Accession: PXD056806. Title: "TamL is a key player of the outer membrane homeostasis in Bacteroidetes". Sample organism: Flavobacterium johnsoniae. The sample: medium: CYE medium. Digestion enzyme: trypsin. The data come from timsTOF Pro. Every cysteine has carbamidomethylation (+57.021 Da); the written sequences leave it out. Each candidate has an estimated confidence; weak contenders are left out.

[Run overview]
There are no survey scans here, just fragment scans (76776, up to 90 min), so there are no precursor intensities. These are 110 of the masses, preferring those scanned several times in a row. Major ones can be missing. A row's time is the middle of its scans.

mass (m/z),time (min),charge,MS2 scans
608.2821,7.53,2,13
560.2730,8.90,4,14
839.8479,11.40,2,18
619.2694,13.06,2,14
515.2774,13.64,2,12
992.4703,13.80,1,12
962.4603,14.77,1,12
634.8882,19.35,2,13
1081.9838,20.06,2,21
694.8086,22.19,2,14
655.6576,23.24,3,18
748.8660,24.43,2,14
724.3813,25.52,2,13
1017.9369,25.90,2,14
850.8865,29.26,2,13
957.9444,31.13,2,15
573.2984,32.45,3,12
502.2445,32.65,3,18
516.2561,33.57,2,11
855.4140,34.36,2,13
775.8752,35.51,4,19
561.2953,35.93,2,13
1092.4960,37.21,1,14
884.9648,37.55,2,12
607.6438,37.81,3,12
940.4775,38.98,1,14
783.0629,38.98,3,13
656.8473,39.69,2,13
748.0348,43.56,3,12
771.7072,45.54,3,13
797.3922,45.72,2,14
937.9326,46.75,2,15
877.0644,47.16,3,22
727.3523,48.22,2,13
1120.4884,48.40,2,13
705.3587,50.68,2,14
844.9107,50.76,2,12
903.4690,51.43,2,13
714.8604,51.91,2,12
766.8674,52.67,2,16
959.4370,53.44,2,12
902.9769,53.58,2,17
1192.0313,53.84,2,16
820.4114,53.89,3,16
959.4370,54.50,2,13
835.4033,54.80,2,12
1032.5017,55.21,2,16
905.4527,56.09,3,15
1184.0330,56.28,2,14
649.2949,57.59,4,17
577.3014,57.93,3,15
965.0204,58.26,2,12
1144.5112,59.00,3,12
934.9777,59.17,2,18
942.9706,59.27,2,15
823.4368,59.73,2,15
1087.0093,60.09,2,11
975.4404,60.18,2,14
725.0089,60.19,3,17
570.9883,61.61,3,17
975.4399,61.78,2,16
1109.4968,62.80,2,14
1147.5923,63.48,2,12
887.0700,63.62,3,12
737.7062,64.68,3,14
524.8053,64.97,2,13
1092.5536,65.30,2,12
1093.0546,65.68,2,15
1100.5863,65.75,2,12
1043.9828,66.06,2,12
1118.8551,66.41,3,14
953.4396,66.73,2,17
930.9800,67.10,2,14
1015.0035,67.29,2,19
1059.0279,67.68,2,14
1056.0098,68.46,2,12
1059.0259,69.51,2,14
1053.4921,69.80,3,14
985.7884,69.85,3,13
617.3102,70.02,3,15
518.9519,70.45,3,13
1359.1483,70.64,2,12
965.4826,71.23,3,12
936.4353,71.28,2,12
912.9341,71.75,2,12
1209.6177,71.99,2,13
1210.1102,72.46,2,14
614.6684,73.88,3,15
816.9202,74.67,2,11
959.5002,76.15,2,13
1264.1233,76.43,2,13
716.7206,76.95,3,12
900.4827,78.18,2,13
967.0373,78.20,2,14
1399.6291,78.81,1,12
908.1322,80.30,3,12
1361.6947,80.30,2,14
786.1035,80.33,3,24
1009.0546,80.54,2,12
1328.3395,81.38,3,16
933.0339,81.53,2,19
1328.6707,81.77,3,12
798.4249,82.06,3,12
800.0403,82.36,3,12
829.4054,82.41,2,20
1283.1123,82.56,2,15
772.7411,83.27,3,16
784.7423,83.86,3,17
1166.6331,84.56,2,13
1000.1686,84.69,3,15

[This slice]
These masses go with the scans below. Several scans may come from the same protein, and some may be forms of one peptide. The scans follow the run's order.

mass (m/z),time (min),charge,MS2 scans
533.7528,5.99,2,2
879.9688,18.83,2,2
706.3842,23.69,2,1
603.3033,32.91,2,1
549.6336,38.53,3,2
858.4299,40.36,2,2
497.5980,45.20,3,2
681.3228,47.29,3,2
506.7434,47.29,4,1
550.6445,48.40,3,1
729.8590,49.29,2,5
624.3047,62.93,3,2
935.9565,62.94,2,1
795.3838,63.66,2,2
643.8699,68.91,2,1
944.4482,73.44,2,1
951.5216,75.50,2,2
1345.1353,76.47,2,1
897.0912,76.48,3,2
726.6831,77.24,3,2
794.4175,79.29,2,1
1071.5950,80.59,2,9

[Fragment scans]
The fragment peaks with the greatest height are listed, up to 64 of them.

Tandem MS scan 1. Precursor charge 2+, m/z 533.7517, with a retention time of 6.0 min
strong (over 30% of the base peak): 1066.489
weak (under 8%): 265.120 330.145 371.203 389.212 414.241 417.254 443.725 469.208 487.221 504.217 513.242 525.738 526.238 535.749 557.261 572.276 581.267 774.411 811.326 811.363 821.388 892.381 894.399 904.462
Top hit: RVDDAYGDR 0.90
Source protein: Glycine dehydrogenase (decarboxylating) (gcvP, A5FMT0)
Matched peaks: {"y3-NH3+": 330.145, "b3+": 371.203, "b4-NH3+": 469.208, "b5+": 557.261, "y5+": 581.267, "y7+": 811.326, "b8+": 892.381, "precursor+": 1066.489}

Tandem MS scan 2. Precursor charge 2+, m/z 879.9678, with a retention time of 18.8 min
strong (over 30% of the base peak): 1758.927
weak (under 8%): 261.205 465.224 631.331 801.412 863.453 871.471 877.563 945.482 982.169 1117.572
Top hit: KEIEAATADDKNNVLK 0.60
Source protein: Glycine dehydrogenase (decarboxylating) (gcvP, A5FMT0), if the peptide is right
Matched peaks: {"b9++": 465.224, "y8+": 945.482, "y10+": 1117.572, "precursor+": 1758.927}

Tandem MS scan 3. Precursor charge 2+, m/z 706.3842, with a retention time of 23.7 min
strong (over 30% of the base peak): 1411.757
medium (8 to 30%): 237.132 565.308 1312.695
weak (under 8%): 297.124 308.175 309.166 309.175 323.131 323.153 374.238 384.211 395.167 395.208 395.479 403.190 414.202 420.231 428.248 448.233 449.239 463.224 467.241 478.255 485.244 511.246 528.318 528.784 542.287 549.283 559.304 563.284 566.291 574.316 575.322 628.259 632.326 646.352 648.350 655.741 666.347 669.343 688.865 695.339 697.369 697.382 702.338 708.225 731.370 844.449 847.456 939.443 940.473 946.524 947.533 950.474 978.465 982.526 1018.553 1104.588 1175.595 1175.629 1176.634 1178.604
Top hit: VHASAVTTAEALNK 0.99
Source protein: Glycine dehydrogenase (decarboxylating) (gcvP, A5FMT0)
Matched peaks: {"b2+": 237.132, "b3+": 308.175, "y3+": 374.238, "b8++": 384.211, "b4+": 395.208, "y4-NH3+": 428.248, "b5-H2O+": 448.233, "b6+": 565.308, "y5+": 574.316, "b7-H2O+": 648.350, "b7+": 666.347, "precursor-H2O++": 697.369, "y8+": 847.456, "y9+": 946.524, "y11+": 1104.588, "y12+": 1175.629, "y13+": 1312.695, "precursor+": 1411.757}

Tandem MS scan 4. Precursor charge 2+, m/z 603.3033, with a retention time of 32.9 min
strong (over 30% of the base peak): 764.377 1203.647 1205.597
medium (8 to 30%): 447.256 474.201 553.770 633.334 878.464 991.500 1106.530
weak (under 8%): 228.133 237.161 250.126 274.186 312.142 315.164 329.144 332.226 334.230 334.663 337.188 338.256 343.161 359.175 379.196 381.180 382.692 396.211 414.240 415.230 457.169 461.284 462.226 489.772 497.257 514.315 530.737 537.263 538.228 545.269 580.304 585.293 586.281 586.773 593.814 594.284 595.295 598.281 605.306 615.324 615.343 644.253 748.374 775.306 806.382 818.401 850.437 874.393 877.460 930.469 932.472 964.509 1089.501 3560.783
Top hit: no peptide assigned

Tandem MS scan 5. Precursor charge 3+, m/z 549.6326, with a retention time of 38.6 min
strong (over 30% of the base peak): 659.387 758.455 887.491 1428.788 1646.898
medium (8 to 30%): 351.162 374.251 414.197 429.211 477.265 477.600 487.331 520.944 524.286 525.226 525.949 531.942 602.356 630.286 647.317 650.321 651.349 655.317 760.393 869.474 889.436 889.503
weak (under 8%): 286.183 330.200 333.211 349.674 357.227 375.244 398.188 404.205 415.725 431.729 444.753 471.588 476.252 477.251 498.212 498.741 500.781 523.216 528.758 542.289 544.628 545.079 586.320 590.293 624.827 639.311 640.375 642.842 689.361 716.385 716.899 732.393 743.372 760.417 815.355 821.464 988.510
Top hit: AFKENGIEVGDIAKR 0.99
Source protein: Glycine dehydrogenase (decarboxylating) (gcvP, A5FMT0)
Matched peaks: {"y2-NH3+": 286.183, "y6++": 330.200, "y3-NH3+": 357.227, "y3+": 374.251, "int(ENGI)": 414.197, "int(KENG)": 429.211, "b4+": 476.252, "y4+": 487.331, "y11++": 586.320, "b5+": 590.293, "y5+": 602.356, "b6-NH3+": 630.286, "b6+": 647.317, "y6+": 659.387, "b7-NH3+": 743.372, "y7+": 758.455, "b7+": 760.393, "y8-H2O+": 869.474, "y8+": 887.491, "b8+": 889.436, "b9+": 988.510, "y13+": 1428.788}

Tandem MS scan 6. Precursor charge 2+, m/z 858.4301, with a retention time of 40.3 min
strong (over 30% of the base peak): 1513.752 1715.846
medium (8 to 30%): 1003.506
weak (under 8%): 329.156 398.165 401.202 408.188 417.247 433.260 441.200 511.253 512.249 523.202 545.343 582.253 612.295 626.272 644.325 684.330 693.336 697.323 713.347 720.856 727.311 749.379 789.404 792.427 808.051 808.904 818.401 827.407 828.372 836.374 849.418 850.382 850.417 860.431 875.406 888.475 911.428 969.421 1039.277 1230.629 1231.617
Top hit: TTPEGNIDVEDLREK 0.99
Source protein: Glycine dehydrogenase (decarboxylating) (gcvP, A5FMT0)
Matched peaks: {"int(PEGN)": 398.165, "int(PEGNI)": 511.253, "y4+": 545.343, "b6-H2O+": 582.253, "y11++": 644.325, "b7+": 713.347, "b13++": 720.856, "y6+": 789.404, "b8+": 828.372, "precursor-H2O++": 849.418, "y7+": 888.475, "y8+": 1003.506, "y10+": 1230.629, "y13+": 1513.752, "precursor+": 1715.846}

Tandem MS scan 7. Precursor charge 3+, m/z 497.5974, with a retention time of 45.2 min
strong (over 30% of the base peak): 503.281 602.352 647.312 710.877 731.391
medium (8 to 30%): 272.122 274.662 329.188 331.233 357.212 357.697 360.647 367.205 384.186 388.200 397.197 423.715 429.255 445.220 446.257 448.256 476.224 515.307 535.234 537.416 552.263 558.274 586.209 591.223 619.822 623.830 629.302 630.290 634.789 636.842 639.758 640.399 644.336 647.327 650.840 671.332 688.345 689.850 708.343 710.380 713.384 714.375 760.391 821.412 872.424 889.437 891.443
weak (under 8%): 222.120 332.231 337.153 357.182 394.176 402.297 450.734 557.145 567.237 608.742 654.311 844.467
Relative to scan 5, the neutral mass is about 156.11 Da lighter. Recurring here: scan 5's b6+, b7+ and b8+. Shifted by that mass: scan 5's y4+ to 331.233 (y3+ here), y5+ to 446.257 (y4+ here), y6+ to 503.281 (y5+ here), y7+ to 602.352 (y6+ here), y8+ to 731.391 (y7+ here).
Top hit: AFKENGIEVGDIAK 0.99
Source protein: Glycine dehydrogenase (decarboxylating) (gcvP, A5FMT0)
Matched peaks: {"int(VGD)": 272.122, "y3+": 331.233, "b8++": 445.220, "y4+": 446.257, "y5+": 503.281, "y6+": 602.352, "b6-H2O+": 629.302, "b6-NH3+": 630.290, "y12++": 636.842, "b6+": 647.312, "y13++": 710.380, "y7-H2O+": 713.384, "y7-NH3+": 714.375, "y7+": 731.391, "b7+": 760.391, "y8+": 844.467, "b8-NH3+": 872.424, "b8+": 889.437}

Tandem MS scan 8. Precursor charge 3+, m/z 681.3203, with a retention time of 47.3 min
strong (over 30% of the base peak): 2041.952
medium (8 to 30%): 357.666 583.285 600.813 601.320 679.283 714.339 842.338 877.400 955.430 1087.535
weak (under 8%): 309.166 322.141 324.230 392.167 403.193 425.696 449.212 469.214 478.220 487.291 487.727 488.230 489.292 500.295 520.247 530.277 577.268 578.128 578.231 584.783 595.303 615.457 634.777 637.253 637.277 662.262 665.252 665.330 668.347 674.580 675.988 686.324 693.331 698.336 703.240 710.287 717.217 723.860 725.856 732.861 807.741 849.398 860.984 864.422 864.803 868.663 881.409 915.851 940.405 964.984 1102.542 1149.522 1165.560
Top hit: SRFEGHYPILYTGECGR 0.99
Source protein: Glycine dehydrogenase (decarboxylating) (gcvP, A5FMT0)
Matched peaks: {"int(YTG)": 322.141, "b6++": 357.666, "y3+": 392.167, "y8-H2O++": 469.214, "y8++": 478.220, "int(YPIL)": 487.291, "b8++": 487.727, "b4+": 520.247, "b5+": 577.268, "y5+": 578.231, "y10++": 583.285, "b10++": 600.813, "b10++ M+1": 601.320, "y6-NH3+": 662.262, "y6+": 679.283, "b6+": 714.339, "b12-H2O++": 723.860, "b12++": 732.861, "y7+": 842.338, "a7+": 849.398, "b7+": 877.400, "y8+": 955.430, "b9+": 1087.535, "y10+": 1165.560, "precursor+": 2041.952}

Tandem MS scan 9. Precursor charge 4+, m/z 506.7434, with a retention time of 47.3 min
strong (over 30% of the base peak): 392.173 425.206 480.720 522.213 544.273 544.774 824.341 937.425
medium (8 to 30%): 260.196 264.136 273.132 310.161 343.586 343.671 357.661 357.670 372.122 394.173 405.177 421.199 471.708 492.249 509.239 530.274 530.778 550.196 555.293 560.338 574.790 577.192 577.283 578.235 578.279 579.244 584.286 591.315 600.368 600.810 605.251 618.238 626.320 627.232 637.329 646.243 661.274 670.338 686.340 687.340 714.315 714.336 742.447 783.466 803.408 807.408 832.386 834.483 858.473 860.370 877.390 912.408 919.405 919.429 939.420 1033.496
Relative to scan 8, this peptide measures about 17.99 Da lighter. Recurring here: that scan's b6+, b6++, b7+, b10++, y3+ and y5+. Shifted by that mass: scan 8's y6+ to 661.274, y7+ to 824.341, y8+ to 937.425.
Top hit: SRFEGHYPILYT[Dehydrated]GECGR 0.85
Source protein: Glycine dehydrogenase (decarboxylating) (gcvP, A5FMT0)
Matched peaks: {"b6++": 357.670, "y3+": 392.173, "b9++": 544.273, "b5+": 577.283, "y5+": 578.235, "b10++": 600.810, "y6+": 661.274, "a6+": 686.340, "b6+": 714.336, "y7+": 824.341, "b7-NH3+": 860.370, "b7+": 877.390, "y8-H2O+": 919.405, "y8+": 937.425, "y9-NH3+": 1033.496}

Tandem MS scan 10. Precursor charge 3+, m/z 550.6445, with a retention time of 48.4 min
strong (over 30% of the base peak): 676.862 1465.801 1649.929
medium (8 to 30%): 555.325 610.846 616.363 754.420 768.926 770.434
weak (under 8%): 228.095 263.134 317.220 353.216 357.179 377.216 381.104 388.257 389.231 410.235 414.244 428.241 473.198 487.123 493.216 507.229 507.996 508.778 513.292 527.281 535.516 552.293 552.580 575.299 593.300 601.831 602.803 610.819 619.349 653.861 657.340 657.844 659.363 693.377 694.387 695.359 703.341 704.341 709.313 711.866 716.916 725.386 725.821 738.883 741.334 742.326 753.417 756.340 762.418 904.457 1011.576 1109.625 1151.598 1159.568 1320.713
Top hit: IALDQVEKHDIAIGK 0.99
Source protein: Patatin-like phospholipase (SAMN05444388_11056, A0A1M5SML5)
Matched peaks: {"y3+": 317.220, "int(LDQ)": 357.179, "y7++": 377.216, "y4+": 388.257, "b9-H2O++": 508.778, "y10++": 555.325, "b10++": 575.299, "y11-NH3++": 610.846, "y6+": 616.363, "y11++": 619.349, "y12++": 676.862, "y7+": 753.417, "y14++": 768.926, "y10+": 1109.625, "y13+": 1465.801, "precursor+": 1649.929}

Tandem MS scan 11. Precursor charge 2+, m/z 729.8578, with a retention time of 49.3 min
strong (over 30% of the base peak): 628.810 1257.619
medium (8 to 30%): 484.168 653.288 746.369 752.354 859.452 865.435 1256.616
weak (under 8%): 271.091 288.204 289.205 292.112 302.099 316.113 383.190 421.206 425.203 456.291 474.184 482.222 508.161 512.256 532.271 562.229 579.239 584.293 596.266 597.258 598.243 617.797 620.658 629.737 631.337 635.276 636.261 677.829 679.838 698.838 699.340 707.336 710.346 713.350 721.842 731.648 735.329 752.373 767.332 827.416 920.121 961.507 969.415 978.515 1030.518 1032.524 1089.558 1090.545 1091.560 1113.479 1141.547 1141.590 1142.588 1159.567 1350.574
Against scan 6, the neutral mass is about 257.14 Da lighter. The peaks in common include that scan's b7+. Moved by the same mass: that scan's y4+ to 288.204 (y2+ here), y6+ to 532.271 (y4+ here), y7+ to 631.337 (y5+ here), y8+ to 746.369 (y6+ here), y13+ to 1256.616 (y11+ here).
Top hit: TTPEGNIDVEDLR 0.99
Source protein: Glycine dehydrogenase (decarboxylating) (gcvP, A5FMT0)
Matched peaks: {"y2+": 288.204, "y4+": 532.271, "y11++": 628.810, "y5+": 631.337, "b7+": 713.350, "y6+": 746.369, "y7+": 859.452, "y9+": 1030.518, "y10-H2O+": 1141.547, "y10+": 1159.567, "y11+": 1256.616}

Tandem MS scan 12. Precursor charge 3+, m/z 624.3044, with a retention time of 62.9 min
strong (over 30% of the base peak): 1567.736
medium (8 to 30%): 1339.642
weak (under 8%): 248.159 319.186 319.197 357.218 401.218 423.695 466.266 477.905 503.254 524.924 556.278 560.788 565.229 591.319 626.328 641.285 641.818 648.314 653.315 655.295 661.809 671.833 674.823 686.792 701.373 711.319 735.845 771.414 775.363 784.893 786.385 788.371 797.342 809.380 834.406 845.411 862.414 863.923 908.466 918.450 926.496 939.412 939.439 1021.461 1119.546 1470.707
Top hit: FGVPMGYGGPHAAYFATK 0.99
Source protein: Glycine dehydrogenase (decarboxylating) (gcvP, A5FMT0)
Matched peaks: {"y2+": 248.159, "y3+": 319.197, "b4+": 401.218, "y4+": 466.266, "y9++": 503.254, "y12++": 641.818, "y13-NH3++": 661.809, "y14++": 735.845, "y7+": 771.414, "y15-H2O++": 775.363, "b8+": 809.380, "y17++": 862.414, "y8+": 908.466, "y11+": 1119.546, "y13+": 1339.642, "y14+": 1470.707, "y15+": 1567.736}

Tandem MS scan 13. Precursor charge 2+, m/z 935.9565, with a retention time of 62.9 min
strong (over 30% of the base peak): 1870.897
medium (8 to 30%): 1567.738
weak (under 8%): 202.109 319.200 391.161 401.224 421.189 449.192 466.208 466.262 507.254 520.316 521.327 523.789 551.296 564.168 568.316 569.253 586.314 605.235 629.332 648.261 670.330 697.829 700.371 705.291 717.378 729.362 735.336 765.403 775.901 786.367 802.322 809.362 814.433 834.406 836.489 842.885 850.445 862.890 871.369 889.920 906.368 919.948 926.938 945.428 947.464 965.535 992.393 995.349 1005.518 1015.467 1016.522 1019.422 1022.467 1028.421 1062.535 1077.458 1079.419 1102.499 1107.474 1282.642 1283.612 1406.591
The same neutral mass as scan 12, at another charge and at about the same time. Shared peaks include scan 12's b4+, b8+, y3+, y4+ and y15+.
Top hit: FGVPMGYGGPHAAYFATK 0.99
Source protein: Glycine dehydrogenase (decarboxylating) (gcvP, A5FMT0)
Matched peaks: {"y3+": 319.200, "b4+": 401.224, "y4+": 466.262, "y5+": 629.332, "y13++": 670.330, "y6+": 700.371, "b8+": 809.362, "b17++": 862.890, "precursor-H2O++": 926.938, "b10-H2O+": 945.428, "y9+": 1005.518, "y10+": 1062.535, "y12+": 1282.642, "y15+": 1567.738, "precursor+": 1870.897}

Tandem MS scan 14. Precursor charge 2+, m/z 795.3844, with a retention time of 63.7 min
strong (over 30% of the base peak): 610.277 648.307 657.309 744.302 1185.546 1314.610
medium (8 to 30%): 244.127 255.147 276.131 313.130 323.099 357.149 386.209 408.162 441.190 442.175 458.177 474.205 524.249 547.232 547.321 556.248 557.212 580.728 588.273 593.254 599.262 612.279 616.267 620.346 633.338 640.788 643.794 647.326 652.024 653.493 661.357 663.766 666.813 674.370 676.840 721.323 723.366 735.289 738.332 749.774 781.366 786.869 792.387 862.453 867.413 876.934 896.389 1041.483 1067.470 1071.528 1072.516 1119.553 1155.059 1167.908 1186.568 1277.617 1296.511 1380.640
Top hit: YIQNNFSLSDFNK 0.45 / YIQNNFSISDFNK 0.45
Source protein: Patatin-like phospholipase (SAMN05444388_11056, A0A1M5SML5)
Matched peaks for the leading candidate: {"y2-NH3+": 244.127, "int(QNN)": 357.149, "y5-NH3+": 593.254, "y5+": 610.277, "b5-NH3+": 616.267, "y11-H2O++": 648.307, "y11++": 657.309, "y6+": 723.366, "precursor-NH3++": 786.869, "y7-H2O+": 792.387, "b7+": 867.413, "y9+": 1071.528, "y10+": 1185.546}

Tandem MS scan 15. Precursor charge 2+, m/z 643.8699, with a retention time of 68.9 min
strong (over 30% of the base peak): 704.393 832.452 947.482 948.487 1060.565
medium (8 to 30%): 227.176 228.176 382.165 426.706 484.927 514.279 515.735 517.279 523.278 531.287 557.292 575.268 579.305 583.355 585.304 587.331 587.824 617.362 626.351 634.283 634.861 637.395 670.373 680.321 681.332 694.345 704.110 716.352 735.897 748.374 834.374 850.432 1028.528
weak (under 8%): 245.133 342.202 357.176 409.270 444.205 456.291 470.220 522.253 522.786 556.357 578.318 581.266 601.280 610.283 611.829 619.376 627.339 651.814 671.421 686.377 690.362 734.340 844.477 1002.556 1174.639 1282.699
Top hit: LLIDQSLSEIR 0.99
Source protein: Nicotinamide phosphoribosyltransferase (BKM63_04895, A0A1J7BY22)
Matched peaks: {"b2+": 227.176, "int(LID)": 342.202, "int(IDQ)": 357.176, "y10-H2O++": 578.318, "b5+": 583.355, "y10++": 587.331, "y5+": 617.362, "precursor-H2O++": 634.861, "b6+": 670.373, "y6-H2O+": 686.377, "y6+": 704.393, "y7+": 832.452, "y8+": 947.482, "y8+ M+1": 948.487, "y9+": 1060.565}

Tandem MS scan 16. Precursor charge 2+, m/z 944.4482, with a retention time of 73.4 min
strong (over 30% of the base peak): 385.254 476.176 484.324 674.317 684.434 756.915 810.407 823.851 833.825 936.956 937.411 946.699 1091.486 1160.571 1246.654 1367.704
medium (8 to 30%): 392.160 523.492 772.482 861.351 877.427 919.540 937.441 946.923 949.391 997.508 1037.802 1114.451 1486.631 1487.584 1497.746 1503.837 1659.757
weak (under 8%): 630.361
Top hit: NNYEYGDGGFSSLVPIR 0.90
Source protein: Patatin-like phospholipase (SAMN05444388_11056, A0A1M5SML5)
Matched peaks: {"y3+": 385.254, "b3+": 392.160, "y4+": 484.324, "y6+": 684.434, "y13+": 1367.704, "b14-NH3+": 1486.631}

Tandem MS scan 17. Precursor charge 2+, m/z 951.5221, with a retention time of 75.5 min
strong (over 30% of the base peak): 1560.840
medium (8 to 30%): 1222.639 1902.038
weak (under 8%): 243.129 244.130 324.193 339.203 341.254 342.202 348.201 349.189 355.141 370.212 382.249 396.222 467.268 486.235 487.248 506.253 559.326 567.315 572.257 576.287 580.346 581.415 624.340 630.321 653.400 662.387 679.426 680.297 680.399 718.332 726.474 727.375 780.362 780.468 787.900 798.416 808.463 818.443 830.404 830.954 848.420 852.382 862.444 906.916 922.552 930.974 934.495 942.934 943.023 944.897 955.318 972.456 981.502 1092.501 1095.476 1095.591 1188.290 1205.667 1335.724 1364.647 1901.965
Top hit: ELVPQIGAIYGDSITVAR 0.90
Source protein: Nicotinamide phosphoribosyltransferase (BKM63_04895, A0A1J7BY22)
Matched peaks: {"b3-H2O+": 324.193, "int(PQI)": 339.203, "b3+": 342.202, "int(QIGA)": 370.212, "int(PQIG)": 396.222, "b5+": 567.315, "int(PQIGAI)": 580.346, "b6-H2O+": 662.387, "b6+": 680.399, "a8+": 780.468, "b8+": 808.463, "y8+": 818.443, "precursor-NH3++": 943.023, "y9+": 981.502, "y12+": 1222.639, "y13+": 1335.724, "y15+": 1560.840, "precursor+": 1902.038}

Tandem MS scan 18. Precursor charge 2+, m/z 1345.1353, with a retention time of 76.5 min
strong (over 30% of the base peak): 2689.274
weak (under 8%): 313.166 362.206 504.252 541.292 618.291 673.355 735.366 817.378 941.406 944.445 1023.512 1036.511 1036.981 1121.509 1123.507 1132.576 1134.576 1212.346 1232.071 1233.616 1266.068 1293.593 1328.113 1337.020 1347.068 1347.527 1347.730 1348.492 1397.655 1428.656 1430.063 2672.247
Top hit: NIFENPGWYTAYTPYQAEIAQGR 0.90
Source protein: Glycine dehydrogenase (decarboxylating) (gcvP, A5FMT0)
Matched peaks: {"b4+": 504.252, "b5+": 618.291, "y6+": 673.355, "b8-NH3+": 941.406, "y18++": 1036.511, "b9+": 1121.509, "y10+": 1132.576, "y11+": 1233.616, "b11+": 1293.593, "precursor+": 2689.274}

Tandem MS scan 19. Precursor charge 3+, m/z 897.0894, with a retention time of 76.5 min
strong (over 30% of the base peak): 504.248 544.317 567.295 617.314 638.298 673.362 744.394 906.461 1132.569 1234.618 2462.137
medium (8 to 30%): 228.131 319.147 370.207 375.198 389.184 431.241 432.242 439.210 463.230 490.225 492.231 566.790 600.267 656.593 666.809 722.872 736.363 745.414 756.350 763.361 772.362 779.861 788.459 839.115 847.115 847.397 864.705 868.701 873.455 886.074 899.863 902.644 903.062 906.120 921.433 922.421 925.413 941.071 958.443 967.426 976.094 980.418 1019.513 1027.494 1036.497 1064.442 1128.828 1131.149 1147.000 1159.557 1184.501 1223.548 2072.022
Same neutral mass as scan 18, in a different charge state and at about the same time. The peaks in common include scan 18's b4+, y6+, y10+ and y18++.
Top hit: NIFENPGWYTAYTPYQAEIAQGR 0.99
Source protein: Glycine dehydrogenase (decarboxylating) (gcvP, A5FMT0)
Matched peaks: {"b2+": 228.131, "int(IAQG)": 370.207, "b3+": 375.198, "int(PYQ)": 389.184, "y4+": 431.241, "int(TPYQ)": 490.225, "b4+": 504.248, "y5+": 544.317, "y10++": 566.790, "b5-H2O+": 600.267, "y11++": 617.314, "y6+": 673.362, "y7+": 744.394, "b7+": 772.362, "b8+": 958.443, "y18-H2O++": 1027.494, "y18++": 1036.497, "y10+": 1132.569, "y18+": 2072.022, "y21+": 2462.137}

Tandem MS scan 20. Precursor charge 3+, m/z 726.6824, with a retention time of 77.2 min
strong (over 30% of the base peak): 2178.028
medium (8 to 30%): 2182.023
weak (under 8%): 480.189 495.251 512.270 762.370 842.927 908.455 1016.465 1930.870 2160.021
Top hit: unknown

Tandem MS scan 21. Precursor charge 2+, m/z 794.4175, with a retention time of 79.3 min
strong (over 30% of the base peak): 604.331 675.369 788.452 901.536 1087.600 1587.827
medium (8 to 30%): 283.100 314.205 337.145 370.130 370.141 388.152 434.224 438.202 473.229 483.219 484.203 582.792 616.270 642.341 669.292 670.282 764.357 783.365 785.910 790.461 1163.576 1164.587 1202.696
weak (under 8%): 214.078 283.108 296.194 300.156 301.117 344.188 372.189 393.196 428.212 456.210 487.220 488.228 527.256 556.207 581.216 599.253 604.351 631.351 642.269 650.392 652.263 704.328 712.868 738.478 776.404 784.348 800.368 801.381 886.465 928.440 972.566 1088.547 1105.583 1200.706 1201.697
Top hit: EGNSIDAIIAGLTDAK 0.99
Source protein: Transketolase (SAMN05444388_10326, A0A1M7E1N8)
Matched peaks: {"b3-H2O+": 283.100, "int(IDA)": 300.156, "b3+": 301.117, "b4-H2O+": 370.141, "int(GNSI)": 372.189, "b4+": 388.152, "y4+": 434.224, "b5-H2O+": 483.219, "b5-NH3+": 484.203, "y6+": 604.331, "b7-H2O+": 669.292, "y7+": 675.369, "b8-NH3+": 783.365, "precursor-NH3++": 785.910, "y8+": 788.452, "b8+": 800.368, "y9+": 901.536, "y10+": 972.566, "y11+": 1087.600, "precursor+": 1587.827}

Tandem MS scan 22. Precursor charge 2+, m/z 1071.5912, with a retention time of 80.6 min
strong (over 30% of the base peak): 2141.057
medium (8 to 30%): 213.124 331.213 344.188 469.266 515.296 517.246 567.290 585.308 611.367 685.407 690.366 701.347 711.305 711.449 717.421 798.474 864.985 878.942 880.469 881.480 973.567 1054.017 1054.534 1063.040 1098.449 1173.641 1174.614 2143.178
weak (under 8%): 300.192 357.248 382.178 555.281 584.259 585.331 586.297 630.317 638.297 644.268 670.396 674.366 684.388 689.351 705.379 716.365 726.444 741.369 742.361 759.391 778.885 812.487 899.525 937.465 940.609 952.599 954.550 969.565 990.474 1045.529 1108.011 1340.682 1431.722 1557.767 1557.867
Top hit: TGEILALVTAPSYDPGILVGR 0.60
Source protein: Peptidoglycan glycosyltransferase (Fjoh_1455, A5FJX5), if the peptide is right
Matched peaks: {"y3+": 331.213, "b6+": 585.331, "y7+": 711.449, "b10+": 969.565, "y11+": 1173.641, "b14+": 1431.722, "y15+": 1557.867}

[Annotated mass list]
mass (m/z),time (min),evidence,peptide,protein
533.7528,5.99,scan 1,RVDDAYGDR,gcvP
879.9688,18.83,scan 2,KEIEAATADDKNNVLK (uncertain),"gcvP, if the peptide is right"
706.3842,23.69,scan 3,VHASAVTTAEALNK,gcvP
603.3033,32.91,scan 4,unknown,-
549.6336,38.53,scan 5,AFKENGIEVGDIAKR,gcvP
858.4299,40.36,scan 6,TTPEGNIDVEDLREK,gcvP
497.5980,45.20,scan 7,AFKENGIEVGDIAK,gcvP
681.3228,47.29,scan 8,SRFEGHYPILYTGECGR,gcvP
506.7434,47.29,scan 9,SRFEGHYPILYT[Dehydrated]GECGR,gcvP
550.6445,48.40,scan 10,IALDQVEKHDIAIGK,Patatin-like phospholipase (A0A1M5SML5)
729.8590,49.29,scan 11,TTPEGNIDVEDLR,gcvP
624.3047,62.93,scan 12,FGVPMGYGGPHAAYFATK,gcvP
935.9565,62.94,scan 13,FGVPMGYGGPHAAYFATK,gcvP
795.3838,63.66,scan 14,YIQNNFSLSDFNK (I or L uncertain),Patatin-like phospholipase (A0A1M5SML5)
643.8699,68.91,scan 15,LLIDQSLSEIR,Nicotinamide phosphoribosyltransferase (A0A1J7BY22)
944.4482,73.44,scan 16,NNYEYGDGGFSSLVPIR,Patatin-like phospholipase (A0A1M5SML5)
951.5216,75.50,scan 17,ELVPQIGAIYGDSITVAR,Nicotinamide phosphoribosyltransferase (A0A1J7BY22)
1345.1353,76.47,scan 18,NIFENPGWYTAYTPYQAEIAQGR,gcvP
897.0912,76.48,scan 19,NIFENPGWYTAYTPYQAEIAQGR,gcvP
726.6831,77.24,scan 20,unknown,-
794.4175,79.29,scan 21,EGNSIDAIIAGLTDAK,Transketolase (A0A1M7E1N8)
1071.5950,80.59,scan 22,TGEILALVTAPSYDPGILVGR (uncertain),"Peptidoglycan glycosyltransferase (A5FJX5), if the peptide is right"

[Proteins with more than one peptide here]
- Scans 1, 3, 5, 6, 7, 8, 9, 11, 12, 13, 18 and 19: 9 peptides of Glycine dehydrogenase (decarboxylating) (gcvP, A5FMT0). These scans cover residues 93-115, 269-286, 360-373, 616-630, 785-801, 812-826 and 926-934 of its 949 residues. Scan 2 may belong here too.
- Scans 10, 14 and 16: 3 peptides of Patatin-like phospholipase (SAMN05444388_11056, A0A1M5SML5). These scans cover residues 111-123, 176-192 and 232-246 of its 302 residues.
- Scans 15 and 17: 2 peptides of Nicotinamide phosphoribosyltransferase (BKM63_04895, A0A1J7BY22). These scans cover residues 346-363 and 468-478 of its 489 residues.